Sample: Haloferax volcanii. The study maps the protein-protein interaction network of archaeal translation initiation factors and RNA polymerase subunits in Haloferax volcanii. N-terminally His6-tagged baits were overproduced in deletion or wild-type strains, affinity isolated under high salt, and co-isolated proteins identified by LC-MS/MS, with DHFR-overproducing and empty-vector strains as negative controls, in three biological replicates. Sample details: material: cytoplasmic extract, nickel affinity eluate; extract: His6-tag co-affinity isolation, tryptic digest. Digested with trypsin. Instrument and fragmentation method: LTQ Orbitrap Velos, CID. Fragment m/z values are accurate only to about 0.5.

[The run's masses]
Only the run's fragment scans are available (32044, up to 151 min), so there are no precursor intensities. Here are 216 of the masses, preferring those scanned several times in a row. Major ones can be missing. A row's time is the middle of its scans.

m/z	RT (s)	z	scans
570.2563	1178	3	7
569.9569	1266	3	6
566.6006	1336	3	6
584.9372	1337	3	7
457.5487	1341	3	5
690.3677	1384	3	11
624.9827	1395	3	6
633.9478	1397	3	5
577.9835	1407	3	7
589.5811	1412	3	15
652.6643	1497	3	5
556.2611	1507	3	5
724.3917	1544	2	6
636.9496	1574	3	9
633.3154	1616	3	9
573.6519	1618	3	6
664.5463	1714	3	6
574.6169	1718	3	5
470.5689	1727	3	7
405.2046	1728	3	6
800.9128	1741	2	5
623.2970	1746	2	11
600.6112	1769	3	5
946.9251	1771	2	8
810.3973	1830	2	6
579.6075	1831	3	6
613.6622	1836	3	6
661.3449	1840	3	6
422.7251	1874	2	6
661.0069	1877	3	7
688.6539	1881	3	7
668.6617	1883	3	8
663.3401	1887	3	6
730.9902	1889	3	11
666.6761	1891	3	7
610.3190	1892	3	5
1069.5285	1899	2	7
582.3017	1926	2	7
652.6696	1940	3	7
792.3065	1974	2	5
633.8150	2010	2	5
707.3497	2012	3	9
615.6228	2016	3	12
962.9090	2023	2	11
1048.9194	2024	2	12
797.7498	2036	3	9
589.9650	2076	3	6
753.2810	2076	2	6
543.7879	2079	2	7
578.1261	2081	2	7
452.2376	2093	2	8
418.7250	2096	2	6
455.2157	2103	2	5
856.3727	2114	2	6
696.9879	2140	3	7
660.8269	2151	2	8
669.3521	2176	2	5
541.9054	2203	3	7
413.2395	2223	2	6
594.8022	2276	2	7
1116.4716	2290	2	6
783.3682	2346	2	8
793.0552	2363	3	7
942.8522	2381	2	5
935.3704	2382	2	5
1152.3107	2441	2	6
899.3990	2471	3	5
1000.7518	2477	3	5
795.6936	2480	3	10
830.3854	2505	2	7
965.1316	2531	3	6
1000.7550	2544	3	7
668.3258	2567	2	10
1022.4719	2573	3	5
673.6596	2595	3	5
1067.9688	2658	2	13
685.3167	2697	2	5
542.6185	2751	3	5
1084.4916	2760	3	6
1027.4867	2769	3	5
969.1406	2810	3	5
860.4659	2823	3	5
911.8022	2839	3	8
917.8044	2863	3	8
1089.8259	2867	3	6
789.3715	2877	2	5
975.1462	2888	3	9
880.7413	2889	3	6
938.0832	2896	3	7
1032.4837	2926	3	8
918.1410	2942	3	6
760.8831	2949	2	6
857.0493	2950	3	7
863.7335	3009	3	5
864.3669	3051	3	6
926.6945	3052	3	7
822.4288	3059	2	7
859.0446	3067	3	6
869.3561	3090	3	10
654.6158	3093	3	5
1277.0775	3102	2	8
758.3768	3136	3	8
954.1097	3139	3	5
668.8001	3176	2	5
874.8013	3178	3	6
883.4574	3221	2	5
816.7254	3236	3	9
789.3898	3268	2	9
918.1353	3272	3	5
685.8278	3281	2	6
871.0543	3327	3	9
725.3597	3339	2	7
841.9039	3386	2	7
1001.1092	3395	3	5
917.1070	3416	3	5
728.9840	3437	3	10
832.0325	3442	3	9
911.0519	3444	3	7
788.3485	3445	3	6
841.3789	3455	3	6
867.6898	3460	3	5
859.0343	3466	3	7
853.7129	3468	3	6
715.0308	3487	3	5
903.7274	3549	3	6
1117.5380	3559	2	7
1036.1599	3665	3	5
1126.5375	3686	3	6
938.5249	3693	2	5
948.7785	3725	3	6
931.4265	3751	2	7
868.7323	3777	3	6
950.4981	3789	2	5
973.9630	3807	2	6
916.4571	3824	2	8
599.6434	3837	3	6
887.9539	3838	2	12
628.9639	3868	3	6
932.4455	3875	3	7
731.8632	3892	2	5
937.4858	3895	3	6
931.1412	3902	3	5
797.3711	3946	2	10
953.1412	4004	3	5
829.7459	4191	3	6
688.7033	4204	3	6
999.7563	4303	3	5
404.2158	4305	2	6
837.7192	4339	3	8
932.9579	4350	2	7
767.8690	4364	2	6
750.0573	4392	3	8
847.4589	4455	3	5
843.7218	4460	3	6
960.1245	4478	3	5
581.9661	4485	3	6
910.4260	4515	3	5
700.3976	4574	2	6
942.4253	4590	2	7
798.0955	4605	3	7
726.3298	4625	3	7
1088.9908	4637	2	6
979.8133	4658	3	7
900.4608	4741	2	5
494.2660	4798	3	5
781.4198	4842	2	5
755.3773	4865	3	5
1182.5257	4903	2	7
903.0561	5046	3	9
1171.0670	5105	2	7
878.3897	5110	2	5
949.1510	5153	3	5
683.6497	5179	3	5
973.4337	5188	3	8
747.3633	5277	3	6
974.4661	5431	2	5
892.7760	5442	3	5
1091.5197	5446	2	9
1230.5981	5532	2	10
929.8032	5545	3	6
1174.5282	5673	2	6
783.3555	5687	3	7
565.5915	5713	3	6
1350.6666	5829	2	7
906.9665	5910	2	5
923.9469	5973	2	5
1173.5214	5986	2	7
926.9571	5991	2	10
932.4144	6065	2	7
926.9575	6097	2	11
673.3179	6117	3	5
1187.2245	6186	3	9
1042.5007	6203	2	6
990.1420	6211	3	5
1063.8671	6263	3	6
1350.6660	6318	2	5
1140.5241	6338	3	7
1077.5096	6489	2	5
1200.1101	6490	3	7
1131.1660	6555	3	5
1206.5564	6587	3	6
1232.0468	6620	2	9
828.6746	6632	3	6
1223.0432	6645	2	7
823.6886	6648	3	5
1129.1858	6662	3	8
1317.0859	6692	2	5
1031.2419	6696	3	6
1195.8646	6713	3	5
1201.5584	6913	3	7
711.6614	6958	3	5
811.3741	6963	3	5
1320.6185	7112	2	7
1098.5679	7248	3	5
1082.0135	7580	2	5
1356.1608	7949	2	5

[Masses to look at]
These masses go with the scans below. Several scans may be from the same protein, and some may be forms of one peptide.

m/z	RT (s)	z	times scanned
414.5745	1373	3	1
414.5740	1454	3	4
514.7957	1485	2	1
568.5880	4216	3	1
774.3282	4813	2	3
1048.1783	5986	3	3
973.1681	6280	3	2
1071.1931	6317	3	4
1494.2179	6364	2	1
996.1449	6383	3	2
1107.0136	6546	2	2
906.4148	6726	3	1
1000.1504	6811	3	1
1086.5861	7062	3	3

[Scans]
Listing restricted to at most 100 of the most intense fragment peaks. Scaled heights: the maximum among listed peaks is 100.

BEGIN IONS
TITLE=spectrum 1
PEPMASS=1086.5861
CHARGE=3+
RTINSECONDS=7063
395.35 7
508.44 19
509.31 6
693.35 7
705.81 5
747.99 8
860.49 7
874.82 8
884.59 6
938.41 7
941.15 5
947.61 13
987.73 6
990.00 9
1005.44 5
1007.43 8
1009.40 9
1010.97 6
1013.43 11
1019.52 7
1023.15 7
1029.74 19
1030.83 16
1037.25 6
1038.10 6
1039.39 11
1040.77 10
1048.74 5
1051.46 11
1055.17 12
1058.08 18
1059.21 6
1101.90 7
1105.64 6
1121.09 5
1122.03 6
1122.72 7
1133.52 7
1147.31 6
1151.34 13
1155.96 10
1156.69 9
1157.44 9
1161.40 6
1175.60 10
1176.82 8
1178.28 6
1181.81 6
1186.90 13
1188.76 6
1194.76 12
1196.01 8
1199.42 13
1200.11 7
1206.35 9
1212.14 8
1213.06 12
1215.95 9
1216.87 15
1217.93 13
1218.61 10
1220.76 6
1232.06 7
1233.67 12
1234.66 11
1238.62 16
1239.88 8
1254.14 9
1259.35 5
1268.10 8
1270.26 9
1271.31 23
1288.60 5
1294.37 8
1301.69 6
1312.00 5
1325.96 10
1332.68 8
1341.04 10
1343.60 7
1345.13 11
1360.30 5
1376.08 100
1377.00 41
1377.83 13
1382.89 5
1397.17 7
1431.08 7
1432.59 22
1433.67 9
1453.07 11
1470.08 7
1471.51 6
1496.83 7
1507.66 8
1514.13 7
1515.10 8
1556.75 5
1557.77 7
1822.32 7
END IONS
Fragment matches:
y27 2+	1376.08
y28 2+	1432.59
y10	1029.74
b4	508.44
y10 13C	1030.83
b8	947.61
b11	1233.67
y20 2+	1013.43
b11 13C	1234.66
y13-H2O	1325.96
y12-NH3	1239.88
y15 13C	1515.10
b3	395.35
y15	1514.13
b4 13C	509.31
b10	1105.64
Possible identities:
1. (ac)-SHQLPDVQASQPDVTVGLSQVGVTGVEKLVK: 0.90

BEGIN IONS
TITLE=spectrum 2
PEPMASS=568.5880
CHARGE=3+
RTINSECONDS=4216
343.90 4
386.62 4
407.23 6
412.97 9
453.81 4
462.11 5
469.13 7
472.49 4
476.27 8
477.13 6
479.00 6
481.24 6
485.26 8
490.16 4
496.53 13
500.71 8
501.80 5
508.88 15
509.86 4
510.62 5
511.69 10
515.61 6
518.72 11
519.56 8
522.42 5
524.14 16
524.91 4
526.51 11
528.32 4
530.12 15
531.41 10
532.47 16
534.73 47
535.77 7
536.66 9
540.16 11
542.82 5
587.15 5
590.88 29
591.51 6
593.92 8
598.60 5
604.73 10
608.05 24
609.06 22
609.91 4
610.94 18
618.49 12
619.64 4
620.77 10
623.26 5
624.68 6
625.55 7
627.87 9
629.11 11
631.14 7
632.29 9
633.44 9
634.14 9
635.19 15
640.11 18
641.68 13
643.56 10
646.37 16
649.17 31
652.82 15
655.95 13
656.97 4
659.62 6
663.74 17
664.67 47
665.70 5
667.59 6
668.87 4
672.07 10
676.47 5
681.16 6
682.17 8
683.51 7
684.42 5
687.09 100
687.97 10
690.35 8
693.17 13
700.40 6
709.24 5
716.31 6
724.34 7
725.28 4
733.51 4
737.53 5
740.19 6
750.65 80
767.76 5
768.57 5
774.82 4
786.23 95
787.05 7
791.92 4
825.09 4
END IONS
Fragment matches:
b14 2+	786.23
b13 2+	750.65
b11 2+	664.67
b10 2+	608.05
b12 2+	693.17
b9 2+	526.51
y5	490.16
Possible identities:
1. RHAEAELEDYLGDAD: 0.95

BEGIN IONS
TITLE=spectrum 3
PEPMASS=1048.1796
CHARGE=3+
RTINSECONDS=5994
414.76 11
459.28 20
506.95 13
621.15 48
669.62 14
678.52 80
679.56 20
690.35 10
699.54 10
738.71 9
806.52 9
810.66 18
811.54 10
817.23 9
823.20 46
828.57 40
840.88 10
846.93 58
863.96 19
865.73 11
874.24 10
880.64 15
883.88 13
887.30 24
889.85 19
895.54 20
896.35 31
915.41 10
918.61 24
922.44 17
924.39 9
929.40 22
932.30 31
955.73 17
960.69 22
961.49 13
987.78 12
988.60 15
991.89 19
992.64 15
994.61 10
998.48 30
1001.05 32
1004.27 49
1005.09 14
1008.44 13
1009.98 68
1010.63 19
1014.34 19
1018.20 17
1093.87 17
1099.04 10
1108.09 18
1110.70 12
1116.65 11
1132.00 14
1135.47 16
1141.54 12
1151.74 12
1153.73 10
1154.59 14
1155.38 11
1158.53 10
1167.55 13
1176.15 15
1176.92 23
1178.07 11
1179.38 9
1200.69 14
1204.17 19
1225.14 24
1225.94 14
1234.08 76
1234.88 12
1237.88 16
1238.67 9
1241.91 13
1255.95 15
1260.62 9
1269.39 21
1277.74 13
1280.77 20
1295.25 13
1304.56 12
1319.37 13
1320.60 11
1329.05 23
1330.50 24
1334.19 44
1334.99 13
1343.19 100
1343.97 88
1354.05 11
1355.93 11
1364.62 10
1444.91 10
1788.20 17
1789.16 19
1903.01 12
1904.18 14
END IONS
Fragment matches:
b12 2+	678.52
b22 2+	1234.08
b27 3+	1004.27
b11 2+	621.15
b22 3+	823.20
b7	828.57
b17 2+	932.30
y8	929.40
b23 2+	1269.39
y4	459.28
y11	1280.77
b21 2+	1176.15
y17 13C	1904.18
b9 2+	506.95
y17	1903.01
b7 2+	414.76
b12	1355.93
y21 2+	1158.53
b9-H2O	994.61
Possible identities:
1. RLREGTDALLDDLGEAHHTLHDAFPVED: 0.90

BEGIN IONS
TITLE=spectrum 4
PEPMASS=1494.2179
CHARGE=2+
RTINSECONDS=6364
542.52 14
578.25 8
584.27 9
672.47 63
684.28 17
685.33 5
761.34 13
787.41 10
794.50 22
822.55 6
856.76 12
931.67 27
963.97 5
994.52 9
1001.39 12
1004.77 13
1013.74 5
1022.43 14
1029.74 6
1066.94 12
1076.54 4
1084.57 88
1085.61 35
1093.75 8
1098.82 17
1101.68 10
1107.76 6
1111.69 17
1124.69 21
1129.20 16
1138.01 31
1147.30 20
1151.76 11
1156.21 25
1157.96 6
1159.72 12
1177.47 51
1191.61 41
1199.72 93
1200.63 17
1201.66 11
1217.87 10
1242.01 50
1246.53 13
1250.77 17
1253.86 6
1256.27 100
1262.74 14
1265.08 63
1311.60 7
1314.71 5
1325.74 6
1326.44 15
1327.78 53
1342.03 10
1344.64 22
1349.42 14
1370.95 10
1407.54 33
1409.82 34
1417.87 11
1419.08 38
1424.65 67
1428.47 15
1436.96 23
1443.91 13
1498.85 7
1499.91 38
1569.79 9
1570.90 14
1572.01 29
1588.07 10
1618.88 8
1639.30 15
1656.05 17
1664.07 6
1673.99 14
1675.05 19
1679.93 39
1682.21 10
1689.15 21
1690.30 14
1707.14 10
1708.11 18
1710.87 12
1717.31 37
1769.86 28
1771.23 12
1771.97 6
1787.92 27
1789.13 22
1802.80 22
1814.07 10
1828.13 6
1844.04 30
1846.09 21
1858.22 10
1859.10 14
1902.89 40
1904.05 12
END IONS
Fragment matches:
b11	1199.72
b10	1084.57
b6	672.47
y17	1902.89
b10 13C	1085.61
b17	1844.04
y16	1787.92
b11 13C	1200.63
y17 13C	1904.05
y12	1417.87
b15	1569.79
b14	1498.85
b19 2+	1029.74
Possible identities:
1. LREGTDALLDDLGEAHHTLHDAFPVED via the M+1 peak: 0.99

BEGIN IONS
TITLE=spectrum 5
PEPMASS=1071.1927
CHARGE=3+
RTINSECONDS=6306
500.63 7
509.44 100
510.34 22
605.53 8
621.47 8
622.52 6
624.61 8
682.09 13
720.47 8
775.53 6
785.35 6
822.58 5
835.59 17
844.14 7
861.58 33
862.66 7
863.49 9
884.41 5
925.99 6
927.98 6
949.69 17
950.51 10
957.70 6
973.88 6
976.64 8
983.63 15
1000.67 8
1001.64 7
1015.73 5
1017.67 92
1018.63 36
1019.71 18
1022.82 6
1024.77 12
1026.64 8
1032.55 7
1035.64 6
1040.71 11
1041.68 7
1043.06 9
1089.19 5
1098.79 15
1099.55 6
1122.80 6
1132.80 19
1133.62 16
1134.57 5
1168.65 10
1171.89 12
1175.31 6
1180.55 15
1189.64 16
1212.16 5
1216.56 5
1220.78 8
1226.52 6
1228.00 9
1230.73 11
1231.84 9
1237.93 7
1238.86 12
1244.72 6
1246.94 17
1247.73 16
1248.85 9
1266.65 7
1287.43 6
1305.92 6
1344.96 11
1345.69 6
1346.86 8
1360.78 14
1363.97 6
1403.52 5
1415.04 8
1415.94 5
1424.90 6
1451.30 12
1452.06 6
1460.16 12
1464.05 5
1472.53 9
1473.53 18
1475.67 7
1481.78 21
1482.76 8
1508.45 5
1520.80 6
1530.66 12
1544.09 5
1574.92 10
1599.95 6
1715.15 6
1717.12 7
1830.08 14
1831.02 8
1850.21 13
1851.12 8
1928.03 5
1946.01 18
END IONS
Fragment matches:
y9 2+	509.44
y9	1017.67
y9 13C	1018.63
y10 or y20 2+	1132.80
y22 2+	1246.94
y26 3+	949.69
b8	835.59
y11	1247.73
y12 2+	682.09
b17	1850.21
y18 2+	1024.77
y11-NH3	1230.73
b19 2+	1040.71
y27-H2O 2+	1472.53
y11 13C	1248.85
y11-NH3 13C	1231.84
y11 2+	624.61
b7	720.47
y26-H2O 2+	1415.04
y9-NH3	1000.67
b17 13C	1851.12
b6	621.47
b13-H2O	1346.86
b16-H2O	1717.12
y7-NH3	775.53
y18-H2O 2+	1015.73
b20-H2O 2+	1089.19
Possible identities:
1. HLDAALVDLESEATRIDDDDPQAGYLRGR: 0.90

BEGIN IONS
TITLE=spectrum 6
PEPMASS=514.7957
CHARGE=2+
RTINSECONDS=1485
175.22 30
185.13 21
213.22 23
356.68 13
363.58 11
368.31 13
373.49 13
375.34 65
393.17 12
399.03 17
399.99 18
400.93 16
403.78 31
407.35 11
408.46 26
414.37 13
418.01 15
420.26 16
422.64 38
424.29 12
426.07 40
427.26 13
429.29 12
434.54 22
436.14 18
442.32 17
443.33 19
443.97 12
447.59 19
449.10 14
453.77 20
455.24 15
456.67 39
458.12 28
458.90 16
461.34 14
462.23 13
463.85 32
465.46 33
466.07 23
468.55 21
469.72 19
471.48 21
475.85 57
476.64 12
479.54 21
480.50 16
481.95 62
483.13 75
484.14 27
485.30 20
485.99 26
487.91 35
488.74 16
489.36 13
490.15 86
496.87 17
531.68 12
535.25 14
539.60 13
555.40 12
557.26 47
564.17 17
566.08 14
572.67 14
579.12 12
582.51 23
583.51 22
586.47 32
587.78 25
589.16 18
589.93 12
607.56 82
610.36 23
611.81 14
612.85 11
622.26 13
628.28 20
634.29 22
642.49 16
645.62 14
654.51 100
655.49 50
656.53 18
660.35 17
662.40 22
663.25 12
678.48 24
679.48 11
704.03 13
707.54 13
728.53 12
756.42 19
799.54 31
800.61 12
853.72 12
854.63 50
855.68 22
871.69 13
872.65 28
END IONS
Fragment matches:
b6	654.51
y4	490.15
y3	375.34
b6 13C	655.49
b8	854.63
y1	175.22
b2	213.22
b8 13C	855.68
b7-H2O	707.54
Possible identities:
1. LVAVRDAER: 0.75

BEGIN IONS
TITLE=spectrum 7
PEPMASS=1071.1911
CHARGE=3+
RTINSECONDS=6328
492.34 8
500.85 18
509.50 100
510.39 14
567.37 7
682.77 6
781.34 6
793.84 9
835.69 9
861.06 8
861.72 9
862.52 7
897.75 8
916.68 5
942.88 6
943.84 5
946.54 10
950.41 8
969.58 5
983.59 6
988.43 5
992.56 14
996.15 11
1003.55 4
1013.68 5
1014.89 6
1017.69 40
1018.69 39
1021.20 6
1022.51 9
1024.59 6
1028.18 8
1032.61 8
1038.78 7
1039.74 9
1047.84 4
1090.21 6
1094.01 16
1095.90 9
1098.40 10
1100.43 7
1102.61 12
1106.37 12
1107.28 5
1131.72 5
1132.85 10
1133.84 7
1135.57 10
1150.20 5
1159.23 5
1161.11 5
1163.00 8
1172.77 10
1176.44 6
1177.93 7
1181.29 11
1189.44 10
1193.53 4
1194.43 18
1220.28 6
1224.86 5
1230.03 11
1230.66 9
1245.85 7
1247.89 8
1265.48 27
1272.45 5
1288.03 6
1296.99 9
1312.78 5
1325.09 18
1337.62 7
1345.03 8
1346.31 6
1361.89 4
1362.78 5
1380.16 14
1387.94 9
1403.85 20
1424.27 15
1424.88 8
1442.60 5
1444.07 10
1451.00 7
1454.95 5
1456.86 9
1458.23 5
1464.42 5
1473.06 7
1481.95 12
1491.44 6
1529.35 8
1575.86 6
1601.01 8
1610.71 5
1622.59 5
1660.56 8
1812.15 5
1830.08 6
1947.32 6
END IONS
Same precursor as scan 5 and at about the same time. Shared peaks include that scan's b8, y9, y9 2+, y11 and y18 2+.
Fragment matches:
y9 2+	509.50
y9	1017.69
b26-H2O 2+	1403.85
b20 2+	1098.40
y20 2+ or y10	1132.85
y21 2+	1189.44
b8	835.69
y11-NH3	1230.66
y11	1247.89
y18 2+	1024.59
y12	1362.78
Possible identities:
1. HLDAALVDLESEATRIDDDDPQAGYLRGR: 0.90

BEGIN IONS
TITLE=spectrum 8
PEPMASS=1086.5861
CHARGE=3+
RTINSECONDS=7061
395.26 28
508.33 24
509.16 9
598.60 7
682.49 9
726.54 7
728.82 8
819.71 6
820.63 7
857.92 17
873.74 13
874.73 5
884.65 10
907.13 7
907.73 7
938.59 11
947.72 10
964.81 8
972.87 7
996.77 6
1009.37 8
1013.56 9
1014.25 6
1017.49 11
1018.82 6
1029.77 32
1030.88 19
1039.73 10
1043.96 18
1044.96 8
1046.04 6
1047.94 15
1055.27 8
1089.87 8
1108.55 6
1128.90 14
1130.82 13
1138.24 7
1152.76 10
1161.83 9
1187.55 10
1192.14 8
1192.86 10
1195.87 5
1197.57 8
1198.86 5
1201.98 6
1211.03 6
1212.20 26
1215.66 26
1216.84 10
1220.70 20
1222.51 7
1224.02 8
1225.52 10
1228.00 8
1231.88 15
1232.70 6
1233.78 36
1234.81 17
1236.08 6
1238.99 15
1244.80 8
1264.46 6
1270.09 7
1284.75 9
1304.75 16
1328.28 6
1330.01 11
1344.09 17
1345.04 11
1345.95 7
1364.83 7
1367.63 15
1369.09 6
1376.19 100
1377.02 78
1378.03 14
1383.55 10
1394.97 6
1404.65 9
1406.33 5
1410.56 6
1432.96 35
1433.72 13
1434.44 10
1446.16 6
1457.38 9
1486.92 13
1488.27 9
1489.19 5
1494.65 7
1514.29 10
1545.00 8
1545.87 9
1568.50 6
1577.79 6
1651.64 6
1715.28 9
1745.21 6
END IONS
The same precursor as scan 1 and at about the same time. Recurring here: scan 1's b3, b4, b8, b11, y10, y20 2+ and y27 2+.
Fragment matches:
y27 2+	1376.19
b11	1233.78
y10	1029.77
b3	395.26
b11-H2O	1215.66
b4	508.33
y10 13C	1030.88
y30 3+	1043.96
y13	1344.09
y17 2+	857.92
b11 13C	1234.81
y11	1128.90
y8	873.74
y13 13C	1345.04
b11-H2O 13C	1216.84
b8	947.72
b4 13C	509.16
y20 2+	1013.56
b14 13C	1545.87
y19 2+	964.81
b14	1545.00
y9	972.87
y5-H2O	598.60
y18 2+	907.13
y25 2+	1270.09
b7	819.71
b9	1018.82
y8 13C	874.73
Possible identities:
1. (ac)-SHQLPDVQASQPDVTVGLSQVGVTGVEKLVK: 0.99

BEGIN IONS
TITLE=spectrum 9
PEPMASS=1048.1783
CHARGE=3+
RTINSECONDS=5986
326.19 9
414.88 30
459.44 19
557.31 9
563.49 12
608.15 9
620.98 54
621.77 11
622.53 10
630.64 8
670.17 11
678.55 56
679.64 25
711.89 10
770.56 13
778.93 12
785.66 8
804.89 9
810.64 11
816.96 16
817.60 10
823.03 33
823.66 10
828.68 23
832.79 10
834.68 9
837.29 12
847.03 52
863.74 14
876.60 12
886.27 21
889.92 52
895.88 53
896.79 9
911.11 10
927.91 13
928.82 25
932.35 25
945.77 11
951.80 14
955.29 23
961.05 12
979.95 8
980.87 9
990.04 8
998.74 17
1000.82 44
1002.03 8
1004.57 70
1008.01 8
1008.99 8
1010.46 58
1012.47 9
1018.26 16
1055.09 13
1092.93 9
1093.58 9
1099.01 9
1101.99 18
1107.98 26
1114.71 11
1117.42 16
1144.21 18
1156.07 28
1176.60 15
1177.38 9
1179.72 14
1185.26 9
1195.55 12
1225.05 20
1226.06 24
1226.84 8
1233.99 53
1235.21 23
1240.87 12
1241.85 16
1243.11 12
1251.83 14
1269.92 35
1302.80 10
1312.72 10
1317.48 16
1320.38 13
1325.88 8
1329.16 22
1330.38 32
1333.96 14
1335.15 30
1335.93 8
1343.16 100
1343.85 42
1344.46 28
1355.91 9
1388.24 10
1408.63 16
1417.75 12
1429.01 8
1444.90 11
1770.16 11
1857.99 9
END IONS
The same precursor as scan 3 and at about the same time. Shared peaks include that scan's b7 2+, b11 2+, b12 2+, b17 2+, b22 2+ and b22 3+.
Fragment matches:
b24 2+	1343.16
b12 2+	678.55
b11 2+	620.98
b22 2+	1233.99
b24 3+	895.88
b18 2+	1000.82
b22 3+	823.03
b7 2+	414.88
b17 2+	932.35
y17 2+	951.80
b16 2+ or y24 3+	863.74
b10 2+	563.49
b26 3+	961.05
y12	1417.75
b9	1012.47
Possible identities:
1. RLREGTDALLDDLGEAHHTLHDAFPVED: 0.90

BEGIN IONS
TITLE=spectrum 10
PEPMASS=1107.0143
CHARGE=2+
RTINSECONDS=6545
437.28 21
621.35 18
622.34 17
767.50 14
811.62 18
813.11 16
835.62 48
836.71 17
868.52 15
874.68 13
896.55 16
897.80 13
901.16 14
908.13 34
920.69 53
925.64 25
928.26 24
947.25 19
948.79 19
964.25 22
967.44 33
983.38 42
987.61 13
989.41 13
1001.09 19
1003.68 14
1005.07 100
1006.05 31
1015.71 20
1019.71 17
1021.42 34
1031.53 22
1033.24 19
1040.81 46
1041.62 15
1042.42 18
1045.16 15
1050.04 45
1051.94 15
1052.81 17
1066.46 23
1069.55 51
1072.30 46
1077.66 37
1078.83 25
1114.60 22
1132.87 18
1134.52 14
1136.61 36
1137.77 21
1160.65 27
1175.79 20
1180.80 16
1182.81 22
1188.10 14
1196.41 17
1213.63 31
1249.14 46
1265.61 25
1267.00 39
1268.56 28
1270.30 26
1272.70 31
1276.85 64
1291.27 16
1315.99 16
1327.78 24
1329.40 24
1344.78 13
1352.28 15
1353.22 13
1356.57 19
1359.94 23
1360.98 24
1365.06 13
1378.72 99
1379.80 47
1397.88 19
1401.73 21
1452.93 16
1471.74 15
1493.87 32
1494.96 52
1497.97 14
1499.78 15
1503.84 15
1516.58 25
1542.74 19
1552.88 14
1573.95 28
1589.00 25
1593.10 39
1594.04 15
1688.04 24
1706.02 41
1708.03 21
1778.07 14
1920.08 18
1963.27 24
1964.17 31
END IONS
Relative to scan 5, this peptide measures about 998.54 Da lighter. The peaks in common include that scan's b6, b8 and b19 2+.
Fragment matches:
y12	1378.72
y8	920.69
b8	835.62
y12 13C	1379.80
b19 2+	1040.81
b18 2+	983.38
y15	1706.02
y14	1593.10
b10	1077.66
y10	1136.61
y13	1493.87
y18 13C	1964.17
y11	1265.61
b10 13C	1078.83
y15-H2O	1688.04
y18	1963.27
b4	437.28
y10 13C	1137.77
b9	948.79
b6	621.35
b8 13C	836.71
y14 13C	1594.04
Possible identities:
1. HLDAALVDLESEATRIDDDD: 0.99

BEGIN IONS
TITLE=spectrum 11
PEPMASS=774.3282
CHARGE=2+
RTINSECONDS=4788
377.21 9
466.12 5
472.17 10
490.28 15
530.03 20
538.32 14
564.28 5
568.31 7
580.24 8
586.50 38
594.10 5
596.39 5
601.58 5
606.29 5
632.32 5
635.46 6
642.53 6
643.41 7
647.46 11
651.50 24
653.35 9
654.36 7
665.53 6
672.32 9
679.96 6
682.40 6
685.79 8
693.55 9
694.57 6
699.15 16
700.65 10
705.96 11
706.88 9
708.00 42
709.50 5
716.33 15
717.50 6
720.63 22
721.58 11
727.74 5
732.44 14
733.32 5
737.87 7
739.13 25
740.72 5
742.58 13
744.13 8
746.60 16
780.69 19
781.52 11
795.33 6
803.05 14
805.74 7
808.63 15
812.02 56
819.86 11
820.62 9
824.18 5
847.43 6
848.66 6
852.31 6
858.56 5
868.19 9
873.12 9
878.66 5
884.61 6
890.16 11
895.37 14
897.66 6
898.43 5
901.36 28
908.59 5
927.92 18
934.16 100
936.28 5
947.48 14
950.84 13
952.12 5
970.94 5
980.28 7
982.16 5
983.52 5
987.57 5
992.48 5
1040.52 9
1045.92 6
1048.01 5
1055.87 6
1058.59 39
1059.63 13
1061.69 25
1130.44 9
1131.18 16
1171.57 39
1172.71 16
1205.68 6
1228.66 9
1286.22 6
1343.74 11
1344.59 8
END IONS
Compared with scan 2, this peptide measures about 156.10 Da lighter. Shared peaks include that scan's y5. Shifted by that mass, divided by the ion's charge: that scan's b11 2+ to 586.50 (b10 2+ here), b14 2+ to 708.00 (b13 2+ here).
Fragment matches:
b13 2+	708.00
b10	1171.57
b9	1058.59
b10 2+	586.50
b6	651.50
b10 13C	1172.71
y5	490.28
b8	895.37
b5	538.32
b9 13C	1059.63
b12	1343.74
b11	1228.66
b9-H2O	1040.52
y6	653.35
y4	377.21
b12 13C	1344.59
y9-H2O	992.48
Possible identities:
1. HAEAELEDYLGDAD: 0.99

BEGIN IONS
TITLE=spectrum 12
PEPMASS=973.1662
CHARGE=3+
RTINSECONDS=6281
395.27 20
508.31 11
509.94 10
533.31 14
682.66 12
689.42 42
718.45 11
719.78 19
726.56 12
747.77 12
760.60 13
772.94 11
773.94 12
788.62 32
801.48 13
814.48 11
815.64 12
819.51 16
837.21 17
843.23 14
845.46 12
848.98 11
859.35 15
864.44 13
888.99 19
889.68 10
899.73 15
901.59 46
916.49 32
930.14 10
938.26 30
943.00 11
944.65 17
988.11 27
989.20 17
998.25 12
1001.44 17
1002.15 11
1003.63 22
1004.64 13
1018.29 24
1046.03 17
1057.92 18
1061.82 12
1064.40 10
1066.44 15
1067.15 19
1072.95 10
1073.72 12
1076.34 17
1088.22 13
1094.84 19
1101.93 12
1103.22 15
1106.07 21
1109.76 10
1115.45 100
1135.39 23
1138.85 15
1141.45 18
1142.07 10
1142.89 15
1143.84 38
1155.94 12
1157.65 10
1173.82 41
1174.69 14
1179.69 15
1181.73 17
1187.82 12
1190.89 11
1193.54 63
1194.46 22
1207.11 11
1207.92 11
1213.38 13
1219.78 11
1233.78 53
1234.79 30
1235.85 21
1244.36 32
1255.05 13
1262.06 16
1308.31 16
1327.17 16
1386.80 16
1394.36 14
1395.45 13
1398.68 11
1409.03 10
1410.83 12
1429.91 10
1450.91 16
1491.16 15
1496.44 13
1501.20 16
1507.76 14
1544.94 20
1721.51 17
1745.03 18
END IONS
Relative to scan 1, this peptide measures about 340.26 Da lighter. Shared peaks include that scan's b3, b4 and b11. Moved by the same mass, divided by the ion's charge: scan 1's y10 to 689.42 (y7 here), y15 to 1173.82 (y12 here), y20 2+ to 843.23 (y17 2+ here).
Fragment matches:
b21 2+	1115.45
b23 2+	1193.54
b11	1233.78
b17 2+	901.59
y7	689.42
y12	1173.82
b22 2+	1143.84
y8	788.62
y9	916.49
b11 13C	1234.79
y10	1003.63
b3	395.27
b14	1544.94
b16	1745.03
b7	819.51
y17 2+	843.23
y5	533.31
y12 13C	1174.69
y10 13C	1004.64
b7-H2O	801.48
b4	508.31
b14 2+	772.94
b9 2+	509.94
Possible identities:
1. (ac)-SHQLPDVQASQPDVTVGLSQVGVTGVEK: 0.99

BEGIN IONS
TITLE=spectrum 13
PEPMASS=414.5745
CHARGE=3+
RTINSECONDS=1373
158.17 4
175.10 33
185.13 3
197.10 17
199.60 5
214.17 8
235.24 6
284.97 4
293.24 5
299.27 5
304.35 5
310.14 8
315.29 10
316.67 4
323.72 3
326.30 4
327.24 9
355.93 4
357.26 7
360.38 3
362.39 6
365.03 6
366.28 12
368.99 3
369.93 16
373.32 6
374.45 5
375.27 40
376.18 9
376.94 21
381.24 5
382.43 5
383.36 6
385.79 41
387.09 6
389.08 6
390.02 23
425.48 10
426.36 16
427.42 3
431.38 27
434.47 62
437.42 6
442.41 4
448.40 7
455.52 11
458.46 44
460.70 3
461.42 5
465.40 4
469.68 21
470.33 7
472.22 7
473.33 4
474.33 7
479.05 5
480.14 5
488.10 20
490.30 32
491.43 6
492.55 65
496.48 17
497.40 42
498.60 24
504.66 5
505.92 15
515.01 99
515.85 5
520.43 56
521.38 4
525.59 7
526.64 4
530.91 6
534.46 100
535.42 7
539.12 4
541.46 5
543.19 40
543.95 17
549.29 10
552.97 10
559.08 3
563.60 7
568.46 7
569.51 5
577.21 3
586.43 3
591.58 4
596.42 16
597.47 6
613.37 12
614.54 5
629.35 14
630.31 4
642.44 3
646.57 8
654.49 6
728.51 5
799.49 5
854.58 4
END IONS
Fragment matches:
b10 2+	534.46
y9 2+	515.01
b8 2+	434.47
y8 2+	458.46
b5	497.40
y3	375.27
y1	175.10
y4	490.30
b7 2+	376.94
b2-NH3	197.10
b6	596.42
b4	426.36
y9-H2O 2+	505.92
y5-NH3	629.35
b8-H2O 2+	425.48
y3 13C	376.18
b3	327.24
b2	214.17
y4 13C	491.43
b6 13C	597.47
y5-NH3 13C	630.31
y5 2+	323.72
b4 13C	427.42
Possible identities:
1. GRLVAVRDAER: 0.99

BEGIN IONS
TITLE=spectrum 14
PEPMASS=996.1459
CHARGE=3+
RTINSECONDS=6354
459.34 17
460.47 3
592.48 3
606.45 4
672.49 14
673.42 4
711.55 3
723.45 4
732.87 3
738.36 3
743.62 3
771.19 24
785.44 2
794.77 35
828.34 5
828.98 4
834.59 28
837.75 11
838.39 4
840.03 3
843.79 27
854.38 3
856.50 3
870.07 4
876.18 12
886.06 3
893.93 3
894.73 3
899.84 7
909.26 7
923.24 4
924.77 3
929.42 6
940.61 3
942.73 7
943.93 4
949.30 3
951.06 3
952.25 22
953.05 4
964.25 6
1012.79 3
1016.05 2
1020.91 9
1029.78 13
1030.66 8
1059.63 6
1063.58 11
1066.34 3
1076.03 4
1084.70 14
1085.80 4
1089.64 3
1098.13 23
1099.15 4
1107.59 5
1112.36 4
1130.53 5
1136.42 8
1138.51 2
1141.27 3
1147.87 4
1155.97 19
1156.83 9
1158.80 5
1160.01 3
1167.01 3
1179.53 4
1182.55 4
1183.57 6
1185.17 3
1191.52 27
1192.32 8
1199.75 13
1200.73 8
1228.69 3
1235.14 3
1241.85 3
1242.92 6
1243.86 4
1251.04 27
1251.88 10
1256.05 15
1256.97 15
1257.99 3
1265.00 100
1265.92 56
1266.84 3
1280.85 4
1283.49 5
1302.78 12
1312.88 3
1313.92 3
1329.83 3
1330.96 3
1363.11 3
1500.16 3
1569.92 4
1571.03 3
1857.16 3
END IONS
Relative to scan 9, this peptide measures about 156.10 Da lighter. Moved by the same mass, divided by the ion's charge: scan 9's b9 to 856.50 (b8 here), b22 2+ to 1155.97 (b21 2+ here), b22 3+ to 771.19 (b21 3+ here), b24 2+ to 1265.00 (b23 2+ here), b24 3+ to 843.79 (b23 3+ here).
Fragment matches:
b23 2+	1265.00
b22 3+	794.77
b23 3+	843.79
b22 2+	1191.52
b21 3+	771.19
b20 2+	1098.13
y17 2+ or b26 3+	952.25
b21 2+	1155.97
y4	459.34
b6	672.49
b10	1084.70
b19 2+	1029.78
b11	1199.75
b24 3+	876.18
y15 2+ or b23-H2O 3+	837.75
b19-H2O 2+	1020.91
b11 13C	1200.73
y8	929.42
y11	1280.85
b10 13C	1085.80
b6 13C	673.42
y5	606.45
b15	1569.92
b8	856.50
b12	1312.88
y4 13C	460.47
b15 13C	1571.03
y19 2+	1066.34
b12 13C	1313.92
b7	743.62
Possible identities:
1. LREGTDALLDDLGEAHHTLHDAFPVED: 0.99

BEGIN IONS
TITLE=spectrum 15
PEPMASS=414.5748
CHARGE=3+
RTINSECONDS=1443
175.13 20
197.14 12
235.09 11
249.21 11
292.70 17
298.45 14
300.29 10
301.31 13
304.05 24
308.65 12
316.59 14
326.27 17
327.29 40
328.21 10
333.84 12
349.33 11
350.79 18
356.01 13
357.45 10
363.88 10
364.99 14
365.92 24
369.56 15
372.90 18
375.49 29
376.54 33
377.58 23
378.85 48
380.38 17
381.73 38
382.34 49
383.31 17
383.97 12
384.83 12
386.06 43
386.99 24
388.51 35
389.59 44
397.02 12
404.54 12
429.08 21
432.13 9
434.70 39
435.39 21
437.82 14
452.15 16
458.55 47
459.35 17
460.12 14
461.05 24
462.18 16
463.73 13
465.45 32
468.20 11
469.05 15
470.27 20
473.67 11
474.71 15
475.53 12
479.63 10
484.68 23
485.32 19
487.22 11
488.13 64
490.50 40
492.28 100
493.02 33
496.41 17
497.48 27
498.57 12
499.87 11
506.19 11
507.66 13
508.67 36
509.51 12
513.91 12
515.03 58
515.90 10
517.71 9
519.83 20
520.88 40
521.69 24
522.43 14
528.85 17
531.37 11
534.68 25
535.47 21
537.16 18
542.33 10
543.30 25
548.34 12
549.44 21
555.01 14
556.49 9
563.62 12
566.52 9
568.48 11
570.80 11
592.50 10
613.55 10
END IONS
Same precursor as scan 13. The peaks in common include that scan's b3, b5, b8 2+, y1, y4, y8 2+ and y9 2+.
Fragment matches:
y9 2+	515.03
y8 2+	458.55
y4	490.50
b3	327.29
b8 2+	434.70
b5	497.48
y1	175.13
b5 13C	498.57
Possible identities:
1. GRLVAVRDAER: 0.95

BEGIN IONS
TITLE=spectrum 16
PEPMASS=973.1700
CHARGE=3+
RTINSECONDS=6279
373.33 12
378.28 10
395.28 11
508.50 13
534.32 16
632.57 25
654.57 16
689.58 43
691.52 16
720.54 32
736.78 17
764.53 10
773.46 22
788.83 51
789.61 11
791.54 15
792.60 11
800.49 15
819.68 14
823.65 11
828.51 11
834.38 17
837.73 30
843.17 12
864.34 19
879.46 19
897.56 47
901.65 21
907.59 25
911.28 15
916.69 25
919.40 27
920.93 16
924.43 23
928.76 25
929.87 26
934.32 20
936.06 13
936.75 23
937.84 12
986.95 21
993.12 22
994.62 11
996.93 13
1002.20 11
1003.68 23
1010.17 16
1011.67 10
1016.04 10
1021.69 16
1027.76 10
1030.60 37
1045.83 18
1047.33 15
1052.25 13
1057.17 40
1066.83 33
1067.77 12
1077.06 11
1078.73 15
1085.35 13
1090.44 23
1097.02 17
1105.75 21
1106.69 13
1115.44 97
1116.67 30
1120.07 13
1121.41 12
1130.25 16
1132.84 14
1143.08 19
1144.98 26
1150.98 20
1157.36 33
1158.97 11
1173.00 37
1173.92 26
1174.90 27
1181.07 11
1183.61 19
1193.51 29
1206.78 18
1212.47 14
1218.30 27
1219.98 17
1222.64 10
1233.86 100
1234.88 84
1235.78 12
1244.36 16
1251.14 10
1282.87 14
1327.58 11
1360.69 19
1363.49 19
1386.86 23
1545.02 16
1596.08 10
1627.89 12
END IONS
The same precursor as scan 12 and at about the same time. Recurring here: that scan's b17 2+, b21 2+, b23 2+, y7, y8, y9, y10 and y17 2+.
Fragment matches:
b11	1233.86
b21 2+	1115.44
b11 13C	1234.88
y8	788.83
y7	689.58
y23 2+	1157.36
b6	720.54
b23 2+	1193.51
y6	632.57
y9	916.69
y10	1003.68
b17 2+	901.65
b10	1105.75
b14	1545.02
b7	819.68
b10 13C	1106.69
b4	508.50
y17 2+	843.17
b3	395.28
b15 2+	823.65
b3-NH3	378.28
Possible identities:
1. (ac)-SHQLPDVQASQPDVTVGLSQVGVTGVEK: 0.99

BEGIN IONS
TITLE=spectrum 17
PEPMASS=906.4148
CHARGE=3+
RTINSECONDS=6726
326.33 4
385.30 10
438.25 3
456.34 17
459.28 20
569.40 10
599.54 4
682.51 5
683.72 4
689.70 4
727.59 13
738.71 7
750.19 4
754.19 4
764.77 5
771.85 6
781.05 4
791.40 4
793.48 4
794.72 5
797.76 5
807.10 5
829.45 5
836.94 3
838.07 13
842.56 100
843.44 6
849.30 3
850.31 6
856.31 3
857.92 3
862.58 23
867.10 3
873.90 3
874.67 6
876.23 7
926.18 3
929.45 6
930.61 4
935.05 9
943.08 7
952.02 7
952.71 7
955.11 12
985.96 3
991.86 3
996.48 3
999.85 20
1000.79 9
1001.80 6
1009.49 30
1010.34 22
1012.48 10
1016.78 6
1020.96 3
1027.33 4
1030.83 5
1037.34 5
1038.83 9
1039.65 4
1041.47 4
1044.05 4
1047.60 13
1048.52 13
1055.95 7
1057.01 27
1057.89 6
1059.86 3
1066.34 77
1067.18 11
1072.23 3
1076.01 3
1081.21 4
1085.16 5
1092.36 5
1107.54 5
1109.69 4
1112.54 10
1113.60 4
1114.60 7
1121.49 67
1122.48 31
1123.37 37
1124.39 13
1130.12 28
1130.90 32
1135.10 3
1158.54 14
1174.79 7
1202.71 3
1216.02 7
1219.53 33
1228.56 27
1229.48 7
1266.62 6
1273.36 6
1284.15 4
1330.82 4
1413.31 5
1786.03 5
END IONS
Against scan 14, this peptide measures about 269.19 Da lighter. Recurring here: scan 14's y4, y8 and y19 2+. Shifted by that mass, divided by the ion's charge: scan 14's b21 2+ to 1020.96 (b19 2+ here), b23 2+ to 1130.12 (b21 2+ here).
Fragment matches:
y19 2+	1066.34
b21-H2O 2+ or b21-NH3 2+	1121.49
b23-H2O 2+ or b23-NH3 2+	1219.53
y18 2+	1009.49
b21 2+	1130.12
b23 2+	1228.56
y4	459.28
b5-H2O or y8-H2O 2+	456.34
y21 2+	1158.54
y15 2+	838.07
b20-H2O 2+	1047.60
b4-H2O	385.30
b6-H2O	569.40
y17 2+	952.02
y8	929.45
y8 13C	930.61
b19 2+	1020.96
Possible identities:
1. EGTDALLDDLGEAHHTLHDAFPVED: 0.99

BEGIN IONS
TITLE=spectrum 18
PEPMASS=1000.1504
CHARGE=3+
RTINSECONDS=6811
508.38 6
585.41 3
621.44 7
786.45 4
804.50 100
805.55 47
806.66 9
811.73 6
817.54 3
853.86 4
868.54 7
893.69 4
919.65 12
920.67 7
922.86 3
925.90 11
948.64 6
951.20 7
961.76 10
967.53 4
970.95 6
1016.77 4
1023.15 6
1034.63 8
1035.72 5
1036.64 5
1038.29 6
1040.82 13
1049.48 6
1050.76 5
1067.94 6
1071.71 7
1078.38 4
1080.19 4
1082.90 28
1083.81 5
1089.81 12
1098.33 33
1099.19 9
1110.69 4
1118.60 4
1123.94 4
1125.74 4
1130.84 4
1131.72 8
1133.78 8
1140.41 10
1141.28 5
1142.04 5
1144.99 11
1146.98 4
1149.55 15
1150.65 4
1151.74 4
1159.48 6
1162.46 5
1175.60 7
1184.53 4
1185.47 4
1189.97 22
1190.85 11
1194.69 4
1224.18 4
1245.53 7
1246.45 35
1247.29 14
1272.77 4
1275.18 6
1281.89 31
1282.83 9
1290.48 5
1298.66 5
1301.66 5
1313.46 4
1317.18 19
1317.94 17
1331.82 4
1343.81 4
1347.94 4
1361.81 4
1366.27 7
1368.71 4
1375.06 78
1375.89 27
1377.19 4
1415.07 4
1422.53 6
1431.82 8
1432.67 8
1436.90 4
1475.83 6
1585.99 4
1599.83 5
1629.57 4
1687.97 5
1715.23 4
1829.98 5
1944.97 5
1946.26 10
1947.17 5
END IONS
Compared with scan 7, the neutral mass is about 213.12 Da lighter. Shared peaks include scan 7's b20 2+. Moved by the same mass, divided by the ion's charge: that scan's y9 to 804.50 (y7 here), y11 to 1034.63 (y9 here), y12 to 1149.55 (y10 here), y21 2+ to 1082.90 (y19 2+ here).
Fragment matches:
y7	804.50
y25 2+	1375.06
y7 13C	805.55
y22 2+ or b23 2+	1246.45
b20 2+	1098.33
y23 2+	1281.89
y19 2+	1082.90
y21 2+	1189.97
y24 2+	1317.18
y10	1149.55
b19 2+	1040.82
y8	919.65
b17 2+	925.90
y17 2+	961.76
y20 2+	1140.41
y9	1034.63
b6	621.44
y8 13C	920.67
b9	948.64
y9 13C	1035.72
y10 13C	1150.65
y7-H2O	786.45
b8-H2O	817.54
Possible identities:
1. HLDAALVDLESEATRIDDDDPQAGYLR: 0.99

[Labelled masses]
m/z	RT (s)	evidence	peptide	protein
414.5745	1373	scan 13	GRLVAVRDAER	DUF3209 family protein (A0A8T5C829)
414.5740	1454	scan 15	GRLVAVRDAER	DUF3209 family protein (A0A8T5C829)
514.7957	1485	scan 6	LVAVRDAER (uncertain)	DUF3209 family protein (A0A8T5C829), if the peptide is right
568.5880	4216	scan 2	RHAEAELEDYLGDAD	DUF3209 family protein (A0A8T5C829)
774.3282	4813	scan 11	HAEAELEDYLGDAD	DUF3209 family protein (A0A8T5C829)
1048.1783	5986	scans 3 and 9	RLREGTDALLDDLGEAHHTLHDAFPVED	DUF3209 family protein (A0A8T5C829)
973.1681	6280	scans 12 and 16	(ac)-SHQLPDVQASQPDVTVGLSQVGVTGVEK	mptA
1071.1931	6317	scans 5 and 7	HLDAALVDLESEATRIDDDDPQAGYLRGR	DUF3209 family protein (A0A8T5C829)
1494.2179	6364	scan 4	LREGTDALLDDLGEAHHTLHDAFPVED via the M+1 peak	DUF3209 family protein (A0A8T5C829)
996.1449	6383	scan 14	LREGTDALLDDLGEAHHTLHDAFPVED	DUF3209 family protein (A0A8T5C829)
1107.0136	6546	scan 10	HLDAALVDLESEATRIDDDD	DUF3209 family protein (A0A8T5C829)
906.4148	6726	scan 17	EGTDALLDDLGEAHHTLHDAFPVED	DUF3209 family protein (A0A8T5C829)
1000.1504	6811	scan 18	HLDAALVDLESEATRIDDDDPQAGYLR	DUF3209 family protein (A0A8T5C829)
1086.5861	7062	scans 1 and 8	(ac)-SHQLPDVQASQPDVTVGLSQVGVTGVEKLVK	mptA

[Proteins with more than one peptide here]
- Scans 1, 8, 12 and 16: 2 peptides of GTP cyclohydrolase MptA (mptA, D4GWJ7). These scans cover residues 2-32 of its 308 residues.
- Scans 2, 3, 4, 5, 7, 9, 10, 11, 13, 14, 15, 17 and 18: 9 peptides of DUF3209 family protein (GOC85_11635, A0A8T5C829). These scans cover residues 26-40, 59-96 and 100-127 of its 127 residues. Scan 6 may belong here too.